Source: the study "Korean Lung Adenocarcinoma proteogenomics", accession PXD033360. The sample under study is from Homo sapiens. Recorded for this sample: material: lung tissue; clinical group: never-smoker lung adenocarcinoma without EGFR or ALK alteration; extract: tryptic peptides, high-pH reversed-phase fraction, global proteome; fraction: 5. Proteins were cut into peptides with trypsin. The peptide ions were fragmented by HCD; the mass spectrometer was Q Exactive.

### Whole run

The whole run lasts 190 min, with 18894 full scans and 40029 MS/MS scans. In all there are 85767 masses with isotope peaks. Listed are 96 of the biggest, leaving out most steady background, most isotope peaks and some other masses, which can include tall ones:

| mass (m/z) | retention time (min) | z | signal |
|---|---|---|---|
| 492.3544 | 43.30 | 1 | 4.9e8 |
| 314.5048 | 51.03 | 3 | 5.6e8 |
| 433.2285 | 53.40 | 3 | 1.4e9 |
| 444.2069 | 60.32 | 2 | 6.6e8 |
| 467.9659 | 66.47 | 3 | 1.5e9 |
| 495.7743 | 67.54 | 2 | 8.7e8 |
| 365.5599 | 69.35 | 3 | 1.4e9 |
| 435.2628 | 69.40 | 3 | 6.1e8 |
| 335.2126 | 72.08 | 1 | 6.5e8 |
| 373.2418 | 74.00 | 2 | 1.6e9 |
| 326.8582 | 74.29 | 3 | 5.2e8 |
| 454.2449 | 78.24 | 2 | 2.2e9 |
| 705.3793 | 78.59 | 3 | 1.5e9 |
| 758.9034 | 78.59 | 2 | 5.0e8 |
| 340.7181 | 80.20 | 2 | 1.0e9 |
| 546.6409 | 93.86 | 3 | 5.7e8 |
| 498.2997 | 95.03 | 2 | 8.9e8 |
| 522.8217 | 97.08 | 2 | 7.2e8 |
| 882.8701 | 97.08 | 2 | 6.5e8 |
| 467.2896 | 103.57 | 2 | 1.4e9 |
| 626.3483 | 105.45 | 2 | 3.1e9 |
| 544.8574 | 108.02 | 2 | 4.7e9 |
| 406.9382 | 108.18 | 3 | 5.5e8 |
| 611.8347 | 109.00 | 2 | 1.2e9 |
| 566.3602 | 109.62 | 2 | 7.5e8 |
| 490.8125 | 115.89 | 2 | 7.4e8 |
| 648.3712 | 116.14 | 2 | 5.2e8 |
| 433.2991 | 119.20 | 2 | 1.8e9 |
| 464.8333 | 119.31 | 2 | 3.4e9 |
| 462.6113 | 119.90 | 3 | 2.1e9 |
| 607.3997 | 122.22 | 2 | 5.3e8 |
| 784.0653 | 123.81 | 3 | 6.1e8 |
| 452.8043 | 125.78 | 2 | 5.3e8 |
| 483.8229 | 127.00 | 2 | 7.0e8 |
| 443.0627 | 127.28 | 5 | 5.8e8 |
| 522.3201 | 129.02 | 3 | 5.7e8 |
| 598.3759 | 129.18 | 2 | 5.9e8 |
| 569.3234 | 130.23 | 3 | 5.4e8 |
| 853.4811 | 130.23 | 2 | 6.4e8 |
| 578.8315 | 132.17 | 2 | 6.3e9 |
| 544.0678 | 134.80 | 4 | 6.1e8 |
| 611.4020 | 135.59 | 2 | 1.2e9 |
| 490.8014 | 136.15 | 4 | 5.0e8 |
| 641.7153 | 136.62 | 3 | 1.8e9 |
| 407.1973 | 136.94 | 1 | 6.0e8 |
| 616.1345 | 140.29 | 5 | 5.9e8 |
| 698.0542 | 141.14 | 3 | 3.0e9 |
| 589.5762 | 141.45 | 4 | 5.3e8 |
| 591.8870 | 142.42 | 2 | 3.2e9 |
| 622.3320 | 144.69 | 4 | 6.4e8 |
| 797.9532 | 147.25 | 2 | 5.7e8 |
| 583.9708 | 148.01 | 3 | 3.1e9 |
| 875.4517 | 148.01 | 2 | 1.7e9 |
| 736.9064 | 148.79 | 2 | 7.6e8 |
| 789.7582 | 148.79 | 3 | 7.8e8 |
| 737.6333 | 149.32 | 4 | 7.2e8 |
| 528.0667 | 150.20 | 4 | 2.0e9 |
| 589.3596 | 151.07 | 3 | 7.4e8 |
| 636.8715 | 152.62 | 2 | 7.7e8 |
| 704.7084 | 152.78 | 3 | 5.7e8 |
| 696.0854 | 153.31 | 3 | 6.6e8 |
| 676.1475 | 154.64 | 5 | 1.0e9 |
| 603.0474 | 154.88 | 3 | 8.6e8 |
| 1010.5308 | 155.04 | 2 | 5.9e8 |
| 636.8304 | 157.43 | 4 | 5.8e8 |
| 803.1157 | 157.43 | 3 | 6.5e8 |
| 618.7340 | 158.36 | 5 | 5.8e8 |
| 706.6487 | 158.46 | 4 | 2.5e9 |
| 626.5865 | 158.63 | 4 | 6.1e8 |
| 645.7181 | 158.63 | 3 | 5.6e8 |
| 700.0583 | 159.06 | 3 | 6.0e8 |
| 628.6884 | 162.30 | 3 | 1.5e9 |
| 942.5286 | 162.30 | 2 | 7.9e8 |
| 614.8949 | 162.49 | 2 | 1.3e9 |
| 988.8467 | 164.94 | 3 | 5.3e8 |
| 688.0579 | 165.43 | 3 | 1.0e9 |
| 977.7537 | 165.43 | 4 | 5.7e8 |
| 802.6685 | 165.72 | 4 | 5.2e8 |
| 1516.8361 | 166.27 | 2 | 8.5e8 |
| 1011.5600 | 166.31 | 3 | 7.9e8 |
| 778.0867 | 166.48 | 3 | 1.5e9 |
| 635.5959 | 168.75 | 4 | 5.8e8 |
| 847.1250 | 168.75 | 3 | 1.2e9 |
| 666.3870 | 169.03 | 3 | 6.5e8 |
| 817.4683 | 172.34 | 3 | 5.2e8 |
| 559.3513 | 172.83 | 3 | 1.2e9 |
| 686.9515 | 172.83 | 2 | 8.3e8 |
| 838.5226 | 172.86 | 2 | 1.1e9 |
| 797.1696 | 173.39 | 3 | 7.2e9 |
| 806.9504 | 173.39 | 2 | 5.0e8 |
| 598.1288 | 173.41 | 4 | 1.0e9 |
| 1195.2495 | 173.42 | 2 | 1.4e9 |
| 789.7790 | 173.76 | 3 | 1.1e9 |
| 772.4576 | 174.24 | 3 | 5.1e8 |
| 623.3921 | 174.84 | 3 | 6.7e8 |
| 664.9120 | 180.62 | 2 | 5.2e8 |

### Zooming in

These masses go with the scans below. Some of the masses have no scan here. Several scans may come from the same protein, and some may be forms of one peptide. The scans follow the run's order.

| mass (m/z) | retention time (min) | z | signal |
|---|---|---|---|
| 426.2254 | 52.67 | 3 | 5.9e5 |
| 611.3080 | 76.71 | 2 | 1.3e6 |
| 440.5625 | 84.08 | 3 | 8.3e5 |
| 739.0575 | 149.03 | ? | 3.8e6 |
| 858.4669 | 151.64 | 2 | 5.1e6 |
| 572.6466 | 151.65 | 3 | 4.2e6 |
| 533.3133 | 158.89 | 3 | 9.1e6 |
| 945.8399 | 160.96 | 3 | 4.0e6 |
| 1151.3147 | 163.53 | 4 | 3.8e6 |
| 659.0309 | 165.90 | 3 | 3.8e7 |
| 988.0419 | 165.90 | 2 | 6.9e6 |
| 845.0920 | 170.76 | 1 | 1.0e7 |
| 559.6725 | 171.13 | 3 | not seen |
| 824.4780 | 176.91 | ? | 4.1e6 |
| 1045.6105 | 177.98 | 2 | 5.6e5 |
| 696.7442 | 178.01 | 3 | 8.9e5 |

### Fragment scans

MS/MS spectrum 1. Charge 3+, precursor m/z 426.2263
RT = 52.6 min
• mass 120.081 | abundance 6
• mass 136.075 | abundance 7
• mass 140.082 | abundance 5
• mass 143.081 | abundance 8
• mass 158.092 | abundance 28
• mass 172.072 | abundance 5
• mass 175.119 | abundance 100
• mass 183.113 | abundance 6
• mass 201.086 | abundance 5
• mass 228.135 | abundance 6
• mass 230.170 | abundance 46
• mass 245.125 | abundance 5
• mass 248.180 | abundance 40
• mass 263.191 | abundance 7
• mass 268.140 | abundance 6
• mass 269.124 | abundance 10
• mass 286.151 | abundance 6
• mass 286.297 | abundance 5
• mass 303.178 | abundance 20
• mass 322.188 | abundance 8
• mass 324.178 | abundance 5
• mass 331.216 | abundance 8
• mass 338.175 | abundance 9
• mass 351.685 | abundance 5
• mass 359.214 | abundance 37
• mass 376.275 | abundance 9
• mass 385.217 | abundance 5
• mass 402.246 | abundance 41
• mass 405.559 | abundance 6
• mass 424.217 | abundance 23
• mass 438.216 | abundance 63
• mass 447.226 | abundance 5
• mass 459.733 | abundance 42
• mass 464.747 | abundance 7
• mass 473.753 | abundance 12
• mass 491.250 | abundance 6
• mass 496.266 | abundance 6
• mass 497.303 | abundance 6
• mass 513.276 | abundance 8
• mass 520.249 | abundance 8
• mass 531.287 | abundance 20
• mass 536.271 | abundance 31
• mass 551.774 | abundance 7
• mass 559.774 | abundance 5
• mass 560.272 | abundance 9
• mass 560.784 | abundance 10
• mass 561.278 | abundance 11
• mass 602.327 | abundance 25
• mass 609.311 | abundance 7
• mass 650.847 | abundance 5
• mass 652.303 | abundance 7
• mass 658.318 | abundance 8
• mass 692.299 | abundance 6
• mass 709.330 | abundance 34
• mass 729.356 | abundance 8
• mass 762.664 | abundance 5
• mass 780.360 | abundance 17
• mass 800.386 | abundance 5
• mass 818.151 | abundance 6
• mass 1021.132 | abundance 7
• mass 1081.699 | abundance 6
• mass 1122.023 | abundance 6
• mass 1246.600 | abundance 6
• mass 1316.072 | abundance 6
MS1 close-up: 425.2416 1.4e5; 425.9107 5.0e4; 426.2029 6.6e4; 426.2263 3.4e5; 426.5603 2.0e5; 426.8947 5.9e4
Peak labels: y1 +R (175.119) | y2 +Q (303.178) | y3 +V (402.246) | y4 +E (531.287) | y5 +A (602.327) | y7^2+ +C[Carbamidomethyl]R (459.733) | b1 +[TMT6plex]-E (359.214) | b3^2+ +C[Carbamidomethyl]R (338.175) | b5^2+ +AE (438.216) | b7^2+ +VQ (551.774) | y1-NH3 (158.092) | y2-NH3 (286.151) | y3-NH3 (385.217) | y4-H2O (513.276) | b3-NH3 (658.318) | b4-NH3 (729.356) | a1 (331.216) | a2 (491.250) | int. AE (201.086) | int. VQ (228.135) | cleaved tag (230.170)
Call: [TMT6plex]-EC[Carbamidomethyl]RAEVQR (0.99)
Source protein: Golgi apparatus protein 1 (GLG1, Q92896)

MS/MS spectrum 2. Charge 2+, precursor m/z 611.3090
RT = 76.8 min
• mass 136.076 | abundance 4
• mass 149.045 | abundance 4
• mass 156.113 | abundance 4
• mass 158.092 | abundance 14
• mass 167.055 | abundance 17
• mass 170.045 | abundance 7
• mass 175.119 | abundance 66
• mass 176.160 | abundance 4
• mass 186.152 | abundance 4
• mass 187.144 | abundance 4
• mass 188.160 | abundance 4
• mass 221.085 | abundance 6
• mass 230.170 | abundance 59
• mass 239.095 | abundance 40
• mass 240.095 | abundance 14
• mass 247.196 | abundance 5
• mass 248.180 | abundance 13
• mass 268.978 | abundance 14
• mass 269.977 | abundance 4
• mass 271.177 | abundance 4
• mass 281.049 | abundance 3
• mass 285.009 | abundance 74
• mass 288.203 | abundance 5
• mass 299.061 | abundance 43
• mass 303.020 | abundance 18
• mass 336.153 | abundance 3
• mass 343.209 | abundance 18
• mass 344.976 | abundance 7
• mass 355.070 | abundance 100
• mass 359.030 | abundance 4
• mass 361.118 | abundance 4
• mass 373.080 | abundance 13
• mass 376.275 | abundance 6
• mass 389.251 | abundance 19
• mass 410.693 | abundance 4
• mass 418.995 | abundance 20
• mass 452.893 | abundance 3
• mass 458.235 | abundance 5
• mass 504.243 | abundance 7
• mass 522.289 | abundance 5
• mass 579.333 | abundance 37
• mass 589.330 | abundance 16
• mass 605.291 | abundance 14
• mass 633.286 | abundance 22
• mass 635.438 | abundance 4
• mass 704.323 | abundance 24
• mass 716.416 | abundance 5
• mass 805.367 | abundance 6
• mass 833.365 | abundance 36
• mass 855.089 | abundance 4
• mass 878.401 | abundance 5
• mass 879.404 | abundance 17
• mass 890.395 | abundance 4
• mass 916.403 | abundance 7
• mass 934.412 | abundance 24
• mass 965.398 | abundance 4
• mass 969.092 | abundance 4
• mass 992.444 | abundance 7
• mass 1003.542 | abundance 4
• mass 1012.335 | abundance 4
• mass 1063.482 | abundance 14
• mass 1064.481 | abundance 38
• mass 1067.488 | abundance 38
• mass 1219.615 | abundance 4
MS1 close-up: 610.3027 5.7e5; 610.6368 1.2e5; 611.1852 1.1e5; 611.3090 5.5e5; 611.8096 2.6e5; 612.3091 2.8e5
Peak labels: y1 +R (175.119) | y2 +L (288.203) | y3 +T (389.251) | y5 +AE (589.330) | y7 +C[Carbamidomethyl]E (878.401) | b2 +[TMT6plex]-NC[Carbamidomethyl] (504.243) | b3 +E (633.286) | b4 +A (704.323) | b5 +E (833.365) | b6 +T (934.412) | y1-NH3 (158.092) | y2-NH3 (271.177) | b6-H2O (916.403) | a3 (605.291) | a5 (805.367) | int. C[Carbamidomethyl]EA (361.118) | cleaved tag (230.170)
Call: [TMT6plex]-NC[Carbamidomethyl]EAETLR (0.99)
Source protein: E3 ubiquitin-protein ligase MYCBP2 (MYCBP2, O75592)

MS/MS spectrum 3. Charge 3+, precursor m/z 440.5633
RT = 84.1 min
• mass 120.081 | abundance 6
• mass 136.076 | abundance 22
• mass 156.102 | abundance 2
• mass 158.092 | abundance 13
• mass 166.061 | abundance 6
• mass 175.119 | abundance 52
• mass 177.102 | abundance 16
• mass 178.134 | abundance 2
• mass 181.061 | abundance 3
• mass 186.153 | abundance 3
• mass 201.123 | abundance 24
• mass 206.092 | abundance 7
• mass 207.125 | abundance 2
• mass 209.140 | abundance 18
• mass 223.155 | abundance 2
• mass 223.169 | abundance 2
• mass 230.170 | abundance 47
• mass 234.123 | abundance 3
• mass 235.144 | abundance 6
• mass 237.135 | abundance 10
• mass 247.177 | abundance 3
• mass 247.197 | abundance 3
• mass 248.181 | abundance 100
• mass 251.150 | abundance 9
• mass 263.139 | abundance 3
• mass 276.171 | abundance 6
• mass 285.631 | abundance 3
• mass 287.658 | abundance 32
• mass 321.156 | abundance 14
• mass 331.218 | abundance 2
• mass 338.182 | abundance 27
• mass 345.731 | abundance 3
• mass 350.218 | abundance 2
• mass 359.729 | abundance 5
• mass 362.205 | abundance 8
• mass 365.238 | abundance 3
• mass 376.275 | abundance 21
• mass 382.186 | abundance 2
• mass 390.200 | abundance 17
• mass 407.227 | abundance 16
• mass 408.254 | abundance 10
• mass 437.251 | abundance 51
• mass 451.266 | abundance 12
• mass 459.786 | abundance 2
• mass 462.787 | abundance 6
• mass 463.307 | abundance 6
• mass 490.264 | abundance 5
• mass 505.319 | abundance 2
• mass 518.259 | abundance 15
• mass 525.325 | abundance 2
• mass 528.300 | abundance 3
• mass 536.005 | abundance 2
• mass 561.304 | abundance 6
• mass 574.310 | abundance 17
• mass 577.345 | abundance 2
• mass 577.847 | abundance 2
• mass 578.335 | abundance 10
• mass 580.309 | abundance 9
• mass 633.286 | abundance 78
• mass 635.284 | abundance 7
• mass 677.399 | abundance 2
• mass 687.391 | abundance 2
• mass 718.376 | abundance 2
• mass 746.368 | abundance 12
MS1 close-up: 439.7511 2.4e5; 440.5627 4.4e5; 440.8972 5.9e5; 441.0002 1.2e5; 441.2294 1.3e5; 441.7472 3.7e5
Peak labels: y1 +R (175.119) | y2 +Y (338.182) | y3 +V (437.251) | y4 +H (574.310) | y4^2+ (287.658) | y5 +L (687.391) | b1 +[TMT6plex]-C[Carbamidomethyl] (390.200) | b2 +Q (518.259) | b3 +D (633.286) | b4 +L (746.368) | y1-NH3 (158.092) | y2-NH3 (321.156) | a1 (362.205) | a2 (490.264) | a4 (718.376) | int. HV-CO (209.140) | int. LH-CO (223.155) | int. VY-CO (235.144) | int. HV (237.135) | int. LH (251.150) | int. VY (263.139) | int. LHV (350.218) | immonium Y (136.076) | cleaved tag (230.170)
Call: [TMT6plex]-C[Carbamidomethyl]QDLHVYR (0.99)
Source protein: Disintegrin and metalloproteinase domain-containing protein 8 (ADAM8, P78325)

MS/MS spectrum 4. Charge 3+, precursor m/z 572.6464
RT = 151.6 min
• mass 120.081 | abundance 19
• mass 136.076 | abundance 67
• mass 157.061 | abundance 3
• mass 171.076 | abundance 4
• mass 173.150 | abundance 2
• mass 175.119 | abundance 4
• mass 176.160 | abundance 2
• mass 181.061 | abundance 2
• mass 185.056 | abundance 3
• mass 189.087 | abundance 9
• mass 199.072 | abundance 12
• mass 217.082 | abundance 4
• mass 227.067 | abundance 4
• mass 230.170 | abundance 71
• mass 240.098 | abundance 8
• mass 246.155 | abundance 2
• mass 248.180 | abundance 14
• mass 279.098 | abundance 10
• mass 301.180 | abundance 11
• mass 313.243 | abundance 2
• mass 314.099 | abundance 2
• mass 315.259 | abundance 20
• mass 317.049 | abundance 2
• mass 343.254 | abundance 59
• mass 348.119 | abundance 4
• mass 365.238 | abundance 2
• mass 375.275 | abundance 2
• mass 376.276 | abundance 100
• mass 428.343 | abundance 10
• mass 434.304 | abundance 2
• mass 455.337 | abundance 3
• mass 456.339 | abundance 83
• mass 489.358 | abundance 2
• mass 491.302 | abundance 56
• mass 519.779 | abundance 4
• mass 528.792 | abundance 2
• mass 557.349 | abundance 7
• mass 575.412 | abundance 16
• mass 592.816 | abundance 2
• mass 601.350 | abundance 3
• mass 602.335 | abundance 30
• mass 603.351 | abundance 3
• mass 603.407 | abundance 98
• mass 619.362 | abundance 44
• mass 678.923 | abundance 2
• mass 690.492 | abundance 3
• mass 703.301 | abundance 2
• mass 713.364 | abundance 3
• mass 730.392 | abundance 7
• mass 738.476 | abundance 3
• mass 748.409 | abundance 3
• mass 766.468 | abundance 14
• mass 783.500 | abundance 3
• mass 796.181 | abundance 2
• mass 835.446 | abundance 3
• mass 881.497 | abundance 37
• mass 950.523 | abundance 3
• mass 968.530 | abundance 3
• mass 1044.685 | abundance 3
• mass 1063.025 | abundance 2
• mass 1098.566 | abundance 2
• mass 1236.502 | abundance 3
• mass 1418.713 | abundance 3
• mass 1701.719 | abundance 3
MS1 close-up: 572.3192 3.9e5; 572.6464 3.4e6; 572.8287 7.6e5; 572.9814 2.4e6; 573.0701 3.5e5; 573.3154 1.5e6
Peak labels: y1 +K[TMT6plex] (376.276) | y2 +D (491.302) | y2^2+ (246.155) | y3 +Q (619.362) | y4 +E (748.409) | b1 +[TMT6plex]-I (343.254) | b2 +L (456.339) | b3 +F (603.407) | b4 +Y (766.468) | b5 +D (881.497) | b6 +S (968.530) | y3-H2O (601.350) | y3-NH3 (602.335) | y3-H2O^2+ (301.180) | y4-H2O (730.392) | b6-H2O (950.523) | a1 (315.259) | a2 (428.343) | a3 (575.412) | a4 (738.476) | int. SE-CO (189.087) | int. SE-H2O (199.072) | int. SE (217.082) | int. YD (279.098) | immonium F (120.081) | immonium Y (136.076) | cleaved tag (230.170)
Call: [TMT6plex]-ILFYDSEQDK[TMT6plex] (0.99)
Source protein: Rho-associated protein kinase 2 (ROCK2, O75116)

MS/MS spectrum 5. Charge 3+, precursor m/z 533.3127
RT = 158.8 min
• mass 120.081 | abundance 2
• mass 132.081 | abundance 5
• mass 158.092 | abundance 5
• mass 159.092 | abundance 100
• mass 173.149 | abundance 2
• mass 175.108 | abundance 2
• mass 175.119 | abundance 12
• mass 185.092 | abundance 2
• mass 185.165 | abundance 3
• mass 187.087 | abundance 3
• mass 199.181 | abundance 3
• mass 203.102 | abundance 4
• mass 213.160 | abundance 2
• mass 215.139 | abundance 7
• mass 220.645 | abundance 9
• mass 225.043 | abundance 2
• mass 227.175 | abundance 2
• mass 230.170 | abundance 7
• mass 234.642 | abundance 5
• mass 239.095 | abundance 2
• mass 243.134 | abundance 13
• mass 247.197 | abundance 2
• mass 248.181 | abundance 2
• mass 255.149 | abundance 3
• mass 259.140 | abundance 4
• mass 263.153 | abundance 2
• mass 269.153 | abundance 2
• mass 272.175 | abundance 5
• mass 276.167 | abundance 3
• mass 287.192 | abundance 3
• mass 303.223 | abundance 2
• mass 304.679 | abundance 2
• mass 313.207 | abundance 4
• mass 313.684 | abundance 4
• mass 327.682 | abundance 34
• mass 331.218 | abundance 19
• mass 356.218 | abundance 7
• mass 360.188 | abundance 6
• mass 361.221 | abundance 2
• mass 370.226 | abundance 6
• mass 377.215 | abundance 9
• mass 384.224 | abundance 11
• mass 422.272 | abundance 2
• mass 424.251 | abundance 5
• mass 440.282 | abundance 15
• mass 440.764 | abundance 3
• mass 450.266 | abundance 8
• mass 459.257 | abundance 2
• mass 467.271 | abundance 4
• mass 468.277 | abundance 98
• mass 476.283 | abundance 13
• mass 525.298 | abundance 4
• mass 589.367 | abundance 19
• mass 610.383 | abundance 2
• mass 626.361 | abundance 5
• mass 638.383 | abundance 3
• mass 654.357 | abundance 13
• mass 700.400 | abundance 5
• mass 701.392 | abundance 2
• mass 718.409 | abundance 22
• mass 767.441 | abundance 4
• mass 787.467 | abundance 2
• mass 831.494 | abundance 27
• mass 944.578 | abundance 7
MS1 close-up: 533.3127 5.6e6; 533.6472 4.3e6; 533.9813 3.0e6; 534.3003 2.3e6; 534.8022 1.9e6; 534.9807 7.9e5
Peak labels: y1 +R (175.119) | y2 +T (276.167) | y3 +T (377.215) | y4 +V (476.283) | y5 +L (589.367) | y6 +E (718.409) | y7 +L (831.494) | y8 +L (944.578) | b1 +[TMT6plex]-T (331.218) | b2 +H (468.277) | b2^2+ (234.642) | b3 +W (654.357) | b3^2+ (327.682) | b4 +L (767.441) | b4^2+ (384.224) | b5^2+ +L (440.764) | y1-NH3 (158.092) | y2-NH3 (259.140) | y3-NH3 (360.188) | y4-NH3 (459.257) | y6-H2O (700.400) | b2-H2O (450.266) | a1 (303.223) | a2 (440.282) | a3 (626.361) | int. TT-CO (175.108) | int. TT-H2O (185.092) | int. LV-CO (185.165) | int. LL-CO (199.181) | int. TT (203.102) | int. LV (213.160) | int. LE-CO (215.139) | int. LL (227.175) | int. LE (243.134) | int. LLE (356.218) | immonium W (159.092) | cleaved tag (230.170)
Call: [TMT6plex]-THWLLELVTTR (0.99)
Source protein: Alpha-L-iduronidase (IDUA, P35475)

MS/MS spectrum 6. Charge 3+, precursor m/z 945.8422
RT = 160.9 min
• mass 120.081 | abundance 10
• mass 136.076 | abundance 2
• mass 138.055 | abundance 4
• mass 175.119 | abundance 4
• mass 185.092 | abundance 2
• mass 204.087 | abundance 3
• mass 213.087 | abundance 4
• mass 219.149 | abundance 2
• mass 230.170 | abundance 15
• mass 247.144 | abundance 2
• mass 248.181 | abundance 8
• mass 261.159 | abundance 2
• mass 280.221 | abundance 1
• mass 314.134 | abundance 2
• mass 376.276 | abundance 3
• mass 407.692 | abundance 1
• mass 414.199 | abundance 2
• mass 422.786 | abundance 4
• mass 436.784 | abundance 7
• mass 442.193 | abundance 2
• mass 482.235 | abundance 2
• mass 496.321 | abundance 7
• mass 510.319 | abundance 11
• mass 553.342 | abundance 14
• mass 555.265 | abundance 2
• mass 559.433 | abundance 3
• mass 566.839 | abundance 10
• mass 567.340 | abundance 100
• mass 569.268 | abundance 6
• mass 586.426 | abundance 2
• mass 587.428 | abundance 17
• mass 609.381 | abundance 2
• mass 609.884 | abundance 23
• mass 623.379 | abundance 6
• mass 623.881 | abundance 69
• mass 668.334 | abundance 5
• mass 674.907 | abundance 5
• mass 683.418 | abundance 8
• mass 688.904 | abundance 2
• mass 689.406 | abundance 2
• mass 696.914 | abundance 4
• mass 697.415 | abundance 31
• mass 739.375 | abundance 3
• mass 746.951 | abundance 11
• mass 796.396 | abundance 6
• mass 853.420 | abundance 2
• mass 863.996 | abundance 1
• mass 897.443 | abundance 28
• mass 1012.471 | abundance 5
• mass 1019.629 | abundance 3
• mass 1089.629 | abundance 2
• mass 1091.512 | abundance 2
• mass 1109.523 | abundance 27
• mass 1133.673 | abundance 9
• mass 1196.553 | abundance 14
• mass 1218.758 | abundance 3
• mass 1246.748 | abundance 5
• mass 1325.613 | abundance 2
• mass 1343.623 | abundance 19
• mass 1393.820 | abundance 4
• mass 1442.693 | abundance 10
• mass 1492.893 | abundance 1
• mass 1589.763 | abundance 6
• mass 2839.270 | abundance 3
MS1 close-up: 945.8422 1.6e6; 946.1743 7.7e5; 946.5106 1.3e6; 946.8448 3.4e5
Peak labels: y1 +R (175.119) | y4 +GSY (482.235) | y5 +S (569.268) | y6 +V (668.334) | y7 +A (739.375) | y8 +G (796.396) | y9 +T (897.443) | y10 +D (1012.471) | y11 +P (1109.523) | y11^2+ (555.265) | y12 +S (1196.553) | y13 +F (1343.623) | y14 +V (1442.693) | y15 +F (1589.763) | b1 +[TMT6plex]-K[TMT6plex] (587.428) | b4^2+ +PST (436.784) | b5 +F (1019.629) | b5^2+ (510.319) | b6 +N (1133.673) | b6^2+ (567.340) | b7 +L (1246.748) | b7^2+ (623.881) | b8 +F (1393.820) | b8^2+ (697.415) | b9 +V (1492.893) | b9^2+ (746.951) | b11^2+ +FS (863.996) | y11-H2O (1091.512) | y13-H2O (1325.613) | b8-NH3^2+ (688.904) | a1 (559.433) | a7 (1218.758) | int. PS (185.092) | int. PD (213.087) | int. FV-CO (219.149) | int. FV (247.144) | int. LF (261.159) | int. PDT (314.134) | int. PDTGA (442.193) | immonium F (120.081) | immonium Y (136.076) | cleaved tag (230.170) | b8-NH3^2+ iso1 (689.406)
Call: [TMT6plex]-K[TMT6plex]PSTFNLFVFSPDTGAVSGSYR (0.99)
Source protein: Alpha-L-iduronidase (IDUA, P35475)

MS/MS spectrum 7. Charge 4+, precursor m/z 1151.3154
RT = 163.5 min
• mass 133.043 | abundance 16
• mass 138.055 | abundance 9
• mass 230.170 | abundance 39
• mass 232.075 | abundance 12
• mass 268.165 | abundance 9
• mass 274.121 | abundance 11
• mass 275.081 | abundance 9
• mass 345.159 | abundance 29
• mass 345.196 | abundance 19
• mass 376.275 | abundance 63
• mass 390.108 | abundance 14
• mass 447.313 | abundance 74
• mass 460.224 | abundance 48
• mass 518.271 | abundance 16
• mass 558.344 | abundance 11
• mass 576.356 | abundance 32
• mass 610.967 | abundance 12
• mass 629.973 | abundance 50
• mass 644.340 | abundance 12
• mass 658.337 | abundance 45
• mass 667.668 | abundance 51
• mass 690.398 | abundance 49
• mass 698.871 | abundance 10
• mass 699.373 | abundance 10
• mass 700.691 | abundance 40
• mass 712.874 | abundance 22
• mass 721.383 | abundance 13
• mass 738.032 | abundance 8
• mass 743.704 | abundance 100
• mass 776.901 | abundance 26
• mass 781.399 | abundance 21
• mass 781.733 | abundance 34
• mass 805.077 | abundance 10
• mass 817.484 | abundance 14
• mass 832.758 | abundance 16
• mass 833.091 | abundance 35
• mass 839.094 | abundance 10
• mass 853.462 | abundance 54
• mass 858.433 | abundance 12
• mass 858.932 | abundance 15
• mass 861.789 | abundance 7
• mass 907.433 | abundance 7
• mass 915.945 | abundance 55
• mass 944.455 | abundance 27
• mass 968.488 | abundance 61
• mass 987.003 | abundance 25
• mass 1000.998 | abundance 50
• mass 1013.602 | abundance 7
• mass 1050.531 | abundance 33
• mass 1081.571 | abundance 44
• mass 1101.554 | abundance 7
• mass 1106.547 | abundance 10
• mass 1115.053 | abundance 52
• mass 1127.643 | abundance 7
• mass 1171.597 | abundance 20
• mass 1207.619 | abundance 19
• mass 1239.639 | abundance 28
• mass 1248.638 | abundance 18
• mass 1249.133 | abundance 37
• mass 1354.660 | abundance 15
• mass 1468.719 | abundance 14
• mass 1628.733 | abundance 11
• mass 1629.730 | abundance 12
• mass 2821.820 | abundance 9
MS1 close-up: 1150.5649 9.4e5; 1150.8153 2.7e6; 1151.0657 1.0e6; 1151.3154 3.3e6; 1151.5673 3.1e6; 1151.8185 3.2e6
Peak labels: y1 +K[TMT6plex] (376.275) | y2 +A (447.313) | y3 +E (576.356) | y4 +N (690.398) | y5 +Y (853.462) | y6 +D (968.488) | y7 +L (1081.571) | y9 +SA (1239.639) | y10 +D (1354.660) | y11 +N (1468.719) | y12 +C[Carbamidomethyl] (1628.733) | b1 +[TMT6plex]-D (345.196) | b2 +D (460.224) | b3 +K[TMT6plex] (817.484) | b5 +PV (1013.602) | b6 +N (1127.643) | b7^2+ +C[Carbamidomethyl] (644.340) | b8^2+ +H (712.874) | b9^2+ +Q (776.901) | b9^3+ (518.271) | b10^2+ +Y (858.433) | b11^2+ +D (915.945) | b11^3+ (610.967) | b12^2+ +G (944.455) | b12^3+ (629.973) | b13^2+ +L (1000.998) | b13^3+ (667.668) | b14^2+ +V (1050.531) | b14^3+ (700.691) | b15^2+ +E (1115.053) | b15^3+ (743.704) | b16^2+ +L (1171.597) | b16^3+ (781.399) | b17^3+ +A (805.077) | y3-H2O (558.344) | b11-NH3^2+ (907.433) | b15-NH3^2+ (1106.547) | b18-H2O^2+ (1248.638) | b18-NH3^2+ (1249.133) | int. C[Carbamidomethyl]A (232.075) | int. IC[Carbamidomethyl] (274.121) | int. NC[Carbamidomethyl] (275.081) | int. IC[Carbamidomethyl]A (345.159) | int. C[Carbamidomethyl]ND (390.108) | immonium C(cam) (133.043) | cleaved tag (230.170) | b16^3+ iso1 (781.733) | b10^2+ iso1 (858.932) | y12 iso1 (1629.730)
Call: [TMT6plex]-DDK[TMT6plex]PVNC[Carbamidomethyl]HQYDGLVELATIC[Carbamidomethyl]ALC[Carbamidomethyl]NDSALDYNEAK[TMT6plex] as its M+3 isotope (0.70); else [TMT6plex]-DDK[TMT6plex]PVNC[Carbamidomethyl]HQYDGLVELATIC[Carbamidomethyl]ALC[Carbamidomethyl]N[Deamidated]DSALDYNEAK[TMT6plex] as its M+2 isotope (0.30)
The extra dalton could be deamidation or an isotope peak.
Source protein: Sarcoplasmic/endoplasmic reticulum calcium ATPase 2 (ATP2A2, P16615)

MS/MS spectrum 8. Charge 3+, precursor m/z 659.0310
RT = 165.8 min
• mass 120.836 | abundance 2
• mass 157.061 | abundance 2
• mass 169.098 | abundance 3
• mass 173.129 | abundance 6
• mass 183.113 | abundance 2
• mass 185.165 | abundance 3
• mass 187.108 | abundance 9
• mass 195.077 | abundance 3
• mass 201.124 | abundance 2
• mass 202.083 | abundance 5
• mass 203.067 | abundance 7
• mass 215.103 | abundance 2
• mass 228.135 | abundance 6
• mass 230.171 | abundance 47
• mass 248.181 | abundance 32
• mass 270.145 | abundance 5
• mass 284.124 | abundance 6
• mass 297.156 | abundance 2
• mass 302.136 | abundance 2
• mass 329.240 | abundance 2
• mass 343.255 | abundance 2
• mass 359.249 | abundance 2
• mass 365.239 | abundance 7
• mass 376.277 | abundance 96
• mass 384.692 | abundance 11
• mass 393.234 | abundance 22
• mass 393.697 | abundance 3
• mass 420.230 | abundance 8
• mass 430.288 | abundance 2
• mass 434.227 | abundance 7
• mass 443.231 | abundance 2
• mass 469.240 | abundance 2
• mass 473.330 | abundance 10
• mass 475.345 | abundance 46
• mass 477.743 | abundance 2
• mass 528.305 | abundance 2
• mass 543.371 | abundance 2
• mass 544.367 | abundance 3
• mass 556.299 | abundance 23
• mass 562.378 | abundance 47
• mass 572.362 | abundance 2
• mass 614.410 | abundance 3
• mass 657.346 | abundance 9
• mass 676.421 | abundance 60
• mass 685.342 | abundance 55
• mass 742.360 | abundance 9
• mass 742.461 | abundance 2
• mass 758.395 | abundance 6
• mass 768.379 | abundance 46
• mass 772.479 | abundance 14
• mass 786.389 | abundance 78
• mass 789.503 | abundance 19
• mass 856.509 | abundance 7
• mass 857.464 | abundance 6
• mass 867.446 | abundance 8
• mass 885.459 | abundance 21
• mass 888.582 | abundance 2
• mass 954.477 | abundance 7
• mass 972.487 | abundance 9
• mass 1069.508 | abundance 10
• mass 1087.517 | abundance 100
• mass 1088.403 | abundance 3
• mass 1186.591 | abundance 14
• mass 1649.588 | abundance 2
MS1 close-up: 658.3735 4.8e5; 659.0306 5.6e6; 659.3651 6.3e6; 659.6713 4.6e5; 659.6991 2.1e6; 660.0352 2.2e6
Peak labels: y1 +K[TMT6plex] (376.277) | y2 +V (475.345) | y3 +S (562.378) | y4 +N (676.421) | y5 +L (789.503) | y6 +V (888.582) | b1 +[TMT6plex]-Y (393.234) | b2 +Y (556.299) | b3 +E (685.342) | b4 +T (786.389) | b5 +V (885.459) | b6 +S (972.487) | b7 +D (1087.517) | b8 +V (1186.591) | y1-NH3 (359.249) | y3-H2O (544.367) | y5-NH3 (772.479) | b4-H2O (768.379) | b5-H2O (867.446) | b6-H2O (954.477) | b7-H2O (1069.508) | a1 (365.239) | a2 (528.305) | a3 (657.346) | a4 (758.395) | a5 (857.464) | int. VS-H2O (169.098) | int. TV-CO (173.129) | int. TV-H2O (183.113) | int. VS (187.108) | int. TV (201.124) | int. NS (202.083) | int. SD (203.067) | int. DV (215.103) | int. LN (228.135) | int. VSD-H2O (284.124) | int. VSD (302.136) | cleaved tag (230.171)
Call: [TMT6plex]-YYETVSDVLNSVK[TMT6plex] (0.99)
Source protein: Conserved oligomeric Golgi complex subunit 2 (COG2, Q14746)

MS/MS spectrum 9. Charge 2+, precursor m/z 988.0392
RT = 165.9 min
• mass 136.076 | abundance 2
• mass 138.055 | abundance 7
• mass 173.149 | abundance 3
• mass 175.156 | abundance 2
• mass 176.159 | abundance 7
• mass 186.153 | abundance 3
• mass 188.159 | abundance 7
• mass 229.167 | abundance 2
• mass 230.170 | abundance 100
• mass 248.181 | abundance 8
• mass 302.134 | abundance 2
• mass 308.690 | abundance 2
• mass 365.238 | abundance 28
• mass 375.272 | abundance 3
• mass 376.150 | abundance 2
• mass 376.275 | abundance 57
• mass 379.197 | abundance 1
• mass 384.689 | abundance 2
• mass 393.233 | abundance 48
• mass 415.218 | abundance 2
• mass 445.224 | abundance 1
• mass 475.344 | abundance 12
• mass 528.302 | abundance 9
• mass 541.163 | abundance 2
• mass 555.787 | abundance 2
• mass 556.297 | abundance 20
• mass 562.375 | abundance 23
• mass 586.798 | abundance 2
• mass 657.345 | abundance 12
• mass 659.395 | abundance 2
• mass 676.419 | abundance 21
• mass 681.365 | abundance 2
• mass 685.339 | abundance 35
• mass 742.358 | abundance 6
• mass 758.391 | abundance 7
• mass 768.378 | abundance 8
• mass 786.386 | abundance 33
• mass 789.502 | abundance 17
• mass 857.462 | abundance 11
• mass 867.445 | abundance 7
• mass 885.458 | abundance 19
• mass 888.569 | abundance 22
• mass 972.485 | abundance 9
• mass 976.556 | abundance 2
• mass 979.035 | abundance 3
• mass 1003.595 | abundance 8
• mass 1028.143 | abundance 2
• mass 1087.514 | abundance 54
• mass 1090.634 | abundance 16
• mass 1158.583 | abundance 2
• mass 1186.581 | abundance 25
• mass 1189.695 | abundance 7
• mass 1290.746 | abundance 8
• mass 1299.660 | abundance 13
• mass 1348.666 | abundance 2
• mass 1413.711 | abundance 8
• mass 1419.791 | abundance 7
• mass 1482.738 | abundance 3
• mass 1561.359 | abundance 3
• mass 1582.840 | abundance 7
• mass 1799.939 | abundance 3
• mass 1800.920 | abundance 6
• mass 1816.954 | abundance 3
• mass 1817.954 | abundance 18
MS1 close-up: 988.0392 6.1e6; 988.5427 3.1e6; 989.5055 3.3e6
Same neutral mass as scan 8, in a different charge state and at about the same time. The peaks in common include that scan's b7, b8, y1, y2, y3, y4, y5 and y6.
Peak labels: y1 +K[TMT6plex] (376.275) | y2 +V (475.344) | y3 +S (562.375) | y4 +N (676.419) | y5 +L (789.502) | y6 +V (888.569) | y7 +D (1003.595) | y8 +S (1090.634) | y9 +V (1189.695) | y10 +T (1290.746) | y11 +E (1419.791) | y12 +Y (1582.840) | b1 +[TMT6plex]-Y (393.233) | b2 +Y (556.297) | b3 +E (685.339) | b4 +T (786.386) | b5 +V (885.458) | b6 +S (972.485) | b7 +D (1087.514) | b8 +V (1186.581) | b9 +L (1299.660) | b10 +N (1413.711) | y4-NH3 (659.395) | b4-H2O (768.378) | b5-H2O (867.445) | b11-H2O (1482.738) | a1 (365.238) | a2 (528.302) | a3 (657.345) | a4 (758.391) | a5 (857.462) | a8 (1158.583) | prec-H2O^2+ (979.035) | int. VSD (302.134) | int. SDVL (415.218) | immonium Y (136.076) | cleaved tag (230.170)
Call: [TMT6plex]-YYETVSDVLNSVK[TMT6plex] (0.99)
Source protein: Conserved oligomeric Golgi complex subunit 2 (COG2, Q14746)

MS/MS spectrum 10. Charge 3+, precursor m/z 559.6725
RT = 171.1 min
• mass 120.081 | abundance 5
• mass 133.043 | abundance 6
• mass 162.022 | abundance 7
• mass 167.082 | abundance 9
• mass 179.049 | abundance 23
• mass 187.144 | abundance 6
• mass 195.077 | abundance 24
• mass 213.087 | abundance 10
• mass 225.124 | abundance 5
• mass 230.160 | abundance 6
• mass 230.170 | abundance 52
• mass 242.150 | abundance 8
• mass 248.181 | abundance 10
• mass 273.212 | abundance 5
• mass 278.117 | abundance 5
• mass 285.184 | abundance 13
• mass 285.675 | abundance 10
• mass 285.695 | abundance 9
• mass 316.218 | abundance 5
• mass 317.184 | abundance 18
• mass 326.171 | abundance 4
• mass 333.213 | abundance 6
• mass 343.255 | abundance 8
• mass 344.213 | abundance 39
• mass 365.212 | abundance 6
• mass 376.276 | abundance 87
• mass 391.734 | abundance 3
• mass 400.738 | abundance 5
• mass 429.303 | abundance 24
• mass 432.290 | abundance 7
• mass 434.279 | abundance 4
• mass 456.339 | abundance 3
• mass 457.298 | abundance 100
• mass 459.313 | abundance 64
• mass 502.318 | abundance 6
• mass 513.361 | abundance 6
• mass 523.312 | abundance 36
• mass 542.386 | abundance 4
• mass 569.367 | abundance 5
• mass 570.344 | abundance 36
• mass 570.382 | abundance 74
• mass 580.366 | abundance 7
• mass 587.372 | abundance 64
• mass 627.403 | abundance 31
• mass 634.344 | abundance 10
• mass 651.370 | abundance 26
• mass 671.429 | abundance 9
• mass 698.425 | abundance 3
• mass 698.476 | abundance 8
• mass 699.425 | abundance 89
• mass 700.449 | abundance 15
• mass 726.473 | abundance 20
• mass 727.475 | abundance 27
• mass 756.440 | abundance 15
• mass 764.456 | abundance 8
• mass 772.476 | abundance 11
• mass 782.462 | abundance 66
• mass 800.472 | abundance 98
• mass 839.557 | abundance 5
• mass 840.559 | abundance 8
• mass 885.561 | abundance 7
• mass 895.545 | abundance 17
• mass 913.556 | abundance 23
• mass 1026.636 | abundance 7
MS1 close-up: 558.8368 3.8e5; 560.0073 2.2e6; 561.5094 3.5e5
Peak labels: y1 +K[TMT6plex] (376.276) | y2 +M[Oxidation] (523.312) | y3 +Q (651.370) | y4 +L (764.456) | b1 +[TMT6plex]-N (344.213) | b2 +I (457.298) | b3 +L (570.382) | b4 +E (699.425) | b5 +T (800.472) | b6 +L (913.556) | b7 +L (1026.636) | y2-CH4SO (459.313) | y3-CH4SO (587.372) | y3-NH3 (634.344) | b5-H2O (782.462) | b6-H2O (895.545) | a1 (316.218) | a2 (429.303) | a3 (542.386) | a4 (671.429) | a5 (772.476) | a6 (885.561) | int. LQ (242.150) | cleaved tag (230.170)
Call: [TMT6plex]-NILETLLQM[Oxidation]K[TMT6plex] (0.99)
Source protein: Small ribosomal subunit protein mS35 (MRPS35, P82673)

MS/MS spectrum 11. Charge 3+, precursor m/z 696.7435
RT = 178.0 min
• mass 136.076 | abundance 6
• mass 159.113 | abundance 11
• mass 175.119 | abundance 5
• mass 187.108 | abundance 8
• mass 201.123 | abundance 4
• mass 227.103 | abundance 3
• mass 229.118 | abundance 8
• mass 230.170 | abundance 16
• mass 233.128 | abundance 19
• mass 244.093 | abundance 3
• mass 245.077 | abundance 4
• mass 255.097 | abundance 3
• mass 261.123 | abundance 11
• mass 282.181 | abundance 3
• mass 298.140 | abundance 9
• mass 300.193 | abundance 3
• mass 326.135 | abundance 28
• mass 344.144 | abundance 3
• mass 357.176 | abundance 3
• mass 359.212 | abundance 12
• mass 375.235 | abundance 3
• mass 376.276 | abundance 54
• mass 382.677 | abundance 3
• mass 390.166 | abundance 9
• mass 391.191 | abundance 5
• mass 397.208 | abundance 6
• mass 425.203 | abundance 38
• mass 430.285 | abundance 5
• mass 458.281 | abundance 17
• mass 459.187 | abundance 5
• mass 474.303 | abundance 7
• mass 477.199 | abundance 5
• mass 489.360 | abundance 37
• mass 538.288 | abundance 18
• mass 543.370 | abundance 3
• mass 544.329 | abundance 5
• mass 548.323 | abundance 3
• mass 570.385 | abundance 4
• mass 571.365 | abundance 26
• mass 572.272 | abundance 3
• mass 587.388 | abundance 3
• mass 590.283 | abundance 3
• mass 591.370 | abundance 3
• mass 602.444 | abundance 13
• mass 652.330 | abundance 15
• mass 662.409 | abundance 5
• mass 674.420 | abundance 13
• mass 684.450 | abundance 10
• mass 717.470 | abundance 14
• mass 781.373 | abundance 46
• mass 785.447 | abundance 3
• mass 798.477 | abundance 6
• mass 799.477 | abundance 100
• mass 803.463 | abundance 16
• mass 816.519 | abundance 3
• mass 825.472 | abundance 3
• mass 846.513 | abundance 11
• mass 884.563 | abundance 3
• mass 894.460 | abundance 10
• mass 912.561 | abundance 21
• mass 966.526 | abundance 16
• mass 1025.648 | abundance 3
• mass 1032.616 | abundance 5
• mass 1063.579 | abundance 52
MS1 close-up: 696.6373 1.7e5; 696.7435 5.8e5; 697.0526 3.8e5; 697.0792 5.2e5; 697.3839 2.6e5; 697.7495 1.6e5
Peak labels: y1 +R (175.119) | y3 +VT (375.235) | y4 +V (474.303) | y5 +I (587.388) | y6 +S (674.420) | y7 +E (803.463) | y8 +Y (966.526) | y9 +P (1063.579) | b1 +[TMT6plex]-E (359.212) | b2 +V (458.281) | b3 +I (571.365) | b4 +L (684.450) | b5 +D (799.477) | b6 +L (912.561) | b7 +I (1025.648) | y7-H2O (785.447) | a2 (430.285) | a3 (543.370) | a6 (884.563) | int. SI (201.123) | int. LD (229.118) | int. PY-CO (233.128) | int. PY (261.123) | int. SIV-H2O (282.181) | int. SIV (300.193) | int. PYE (390.166) | int. PYES (477.199) | int. PYESI (590.283) | immonium Y (136.076) | cleaved tag (230.170)
Call: [TMT6plex]-EVILDLIPYESIVVTR (0.99)
Source protein: Sulfhydryl oxidase 2 (QSOX2, Q6ZRP7)

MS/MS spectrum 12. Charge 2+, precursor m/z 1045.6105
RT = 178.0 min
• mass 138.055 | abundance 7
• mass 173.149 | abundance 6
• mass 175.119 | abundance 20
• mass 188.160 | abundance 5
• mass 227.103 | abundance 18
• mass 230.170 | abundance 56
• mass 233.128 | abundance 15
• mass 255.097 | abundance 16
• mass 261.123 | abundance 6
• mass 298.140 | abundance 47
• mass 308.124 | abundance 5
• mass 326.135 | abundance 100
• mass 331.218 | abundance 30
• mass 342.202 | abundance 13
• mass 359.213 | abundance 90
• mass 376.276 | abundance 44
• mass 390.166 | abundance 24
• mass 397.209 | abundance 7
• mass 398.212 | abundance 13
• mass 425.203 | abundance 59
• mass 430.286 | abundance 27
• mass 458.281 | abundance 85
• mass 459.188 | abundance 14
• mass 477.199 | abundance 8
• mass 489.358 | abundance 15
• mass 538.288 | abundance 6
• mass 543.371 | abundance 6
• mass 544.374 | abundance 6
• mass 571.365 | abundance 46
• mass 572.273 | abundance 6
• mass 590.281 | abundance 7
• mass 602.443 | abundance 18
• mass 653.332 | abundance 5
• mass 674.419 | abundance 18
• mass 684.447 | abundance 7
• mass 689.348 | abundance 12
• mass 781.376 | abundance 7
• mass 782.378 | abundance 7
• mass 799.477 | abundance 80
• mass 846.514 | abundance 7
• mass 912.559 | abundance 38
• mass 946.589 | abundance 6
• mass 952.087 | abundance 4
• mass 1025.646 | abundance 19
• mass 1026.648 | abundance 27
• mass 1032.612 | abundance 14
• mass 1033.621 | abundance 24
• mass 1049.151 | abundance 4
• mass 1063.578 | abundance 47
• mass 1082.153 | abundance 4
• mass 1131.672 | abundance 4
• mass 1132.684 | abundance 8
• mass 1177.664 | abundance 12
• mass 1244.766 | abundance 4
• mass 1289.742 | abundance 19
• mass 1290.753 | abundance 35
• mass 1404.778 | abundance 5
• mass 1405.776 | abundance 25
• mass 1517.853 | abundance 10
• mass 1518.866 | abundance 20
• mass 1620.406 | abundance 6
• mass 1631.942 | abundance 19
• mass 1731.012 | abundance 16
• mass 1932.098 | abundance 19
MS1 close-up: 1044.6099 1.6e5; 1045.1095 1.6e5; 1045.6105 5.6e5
Peak labels: y1 +R (175.119) | y6 (674.419) | y9 +PYE (1063.578) | y11 +LI (1289.742) | y12 +D (1404.778) | y13 +L (1517.853) | b1 +[TMT6plex]-E (359.213) | b2 +V (458.281) | b3 +I (571.365) | b4 +L (684.447) | b5 +D (799.477) | b6 +L (912.559) | b7 +I (1025.646) | a1 (331.218) | a2 (430.286) | a3 (543.371) | int. PY-CO (233.128) | int. PY (261.123) | int. ILD (342.202) | int. PYE (390.166) | int. PYES (477.199) | int. PYESI (590.281) | int. PYESIV (689.348) | cleaved tag (230.170) | a3 iso1 (544.374) | b7 iso1 (1026.648) | y11 iso1 (1290.753) | y12 iso1 (1405.776) | y13 iso1 (1518.866)
Call: [TMT6plex]-EVILDLIPYESIVVTR as its M+2 isotope (0.99)
Source protein: Sulfhydryl oxidase 2 (QSOX2, Q6ZRP7)

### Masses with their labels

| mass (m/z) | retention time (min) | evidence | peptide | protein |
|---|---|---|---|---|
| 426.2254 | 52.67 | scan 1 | [TMT6plex]-EC[Carbamidomethyl]RAEVQR | GLG1 |
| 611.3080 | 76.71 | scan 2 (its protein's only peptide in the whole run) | [TMT6plex]-NC[Carbamidomethyl]EAETLR | MYCBP2 (rests on one peptide) |
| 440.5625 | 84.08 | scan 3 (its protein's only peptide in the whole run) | [TMT6plex]-C[Carbamidomethyl]QDLHVYR | ADAM8 (rests on one peptide) |
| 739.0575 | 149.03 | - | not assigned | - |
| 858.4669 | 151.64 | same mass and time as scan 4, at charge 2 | [TMT6plex]-ILFYDSEQDK[TMT6plex] | ROCK2 |
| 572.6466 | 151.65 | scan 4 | [TMT6plex]-ILFYDSEQDK[TMT6plex] | ROCK2 |
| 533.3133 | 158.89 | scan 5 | [TMT6plex]-THWLLELVTTR | IDUA |
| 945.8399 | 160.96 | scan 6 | [TMT6plex]-K[TMT6plex]PSTFNLFVFSPDTGAVSGSYR | IDUA |
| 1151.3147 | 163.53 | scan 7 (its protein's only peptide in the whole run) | [TMT6plex]-DDK[TMT6plex]PVNC[Carbamidomethyl]HQYDGLVELATIC[Carbamidomethyl]ALC[Carbamidomethyl]NDSALDYNEAK[TMT6plex] as its M+3 isotope (uncertain) | ATP2A2 (rests on one peptide) |
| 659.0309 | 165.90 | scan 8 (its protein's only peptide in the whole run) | [TMT6plex]-YYETVSDVLNSVK[TMT6plex] | COG2 (rests on one peptide) |
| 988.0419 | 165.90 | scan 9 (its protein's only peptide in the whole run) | [TMT6plex]-YYETVSDVLNSVK[TMT6plex] | COG2 (rests on one peptide) |
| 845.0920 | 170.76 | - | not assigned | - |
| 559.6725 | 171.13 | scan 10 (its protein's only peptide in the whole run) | [TMT6plex]-NILETLLQM[Oxidation]K[TMT6plex] | MRPS35 (rests on one peptide) |
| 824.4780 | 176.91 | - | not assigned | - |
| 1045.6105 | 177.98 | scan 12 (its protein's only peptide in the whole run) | [TMT6plex]-EVILDLIPYESIVVTR as its M+2 isotope | QSOX2 (rests on one peptide) |
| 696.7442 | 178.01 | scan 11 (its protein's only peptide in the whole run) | [TMT6plex]-EVILDLIPYESIVVTR | QSOX2 (rests on one peptide) |

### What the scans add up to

- Scans 5 and 6: 2 peptides of Alpha-L-iduronidase (IDUA, P35475). These scans cover residues 90-100 and 598-619 of its 653 residues.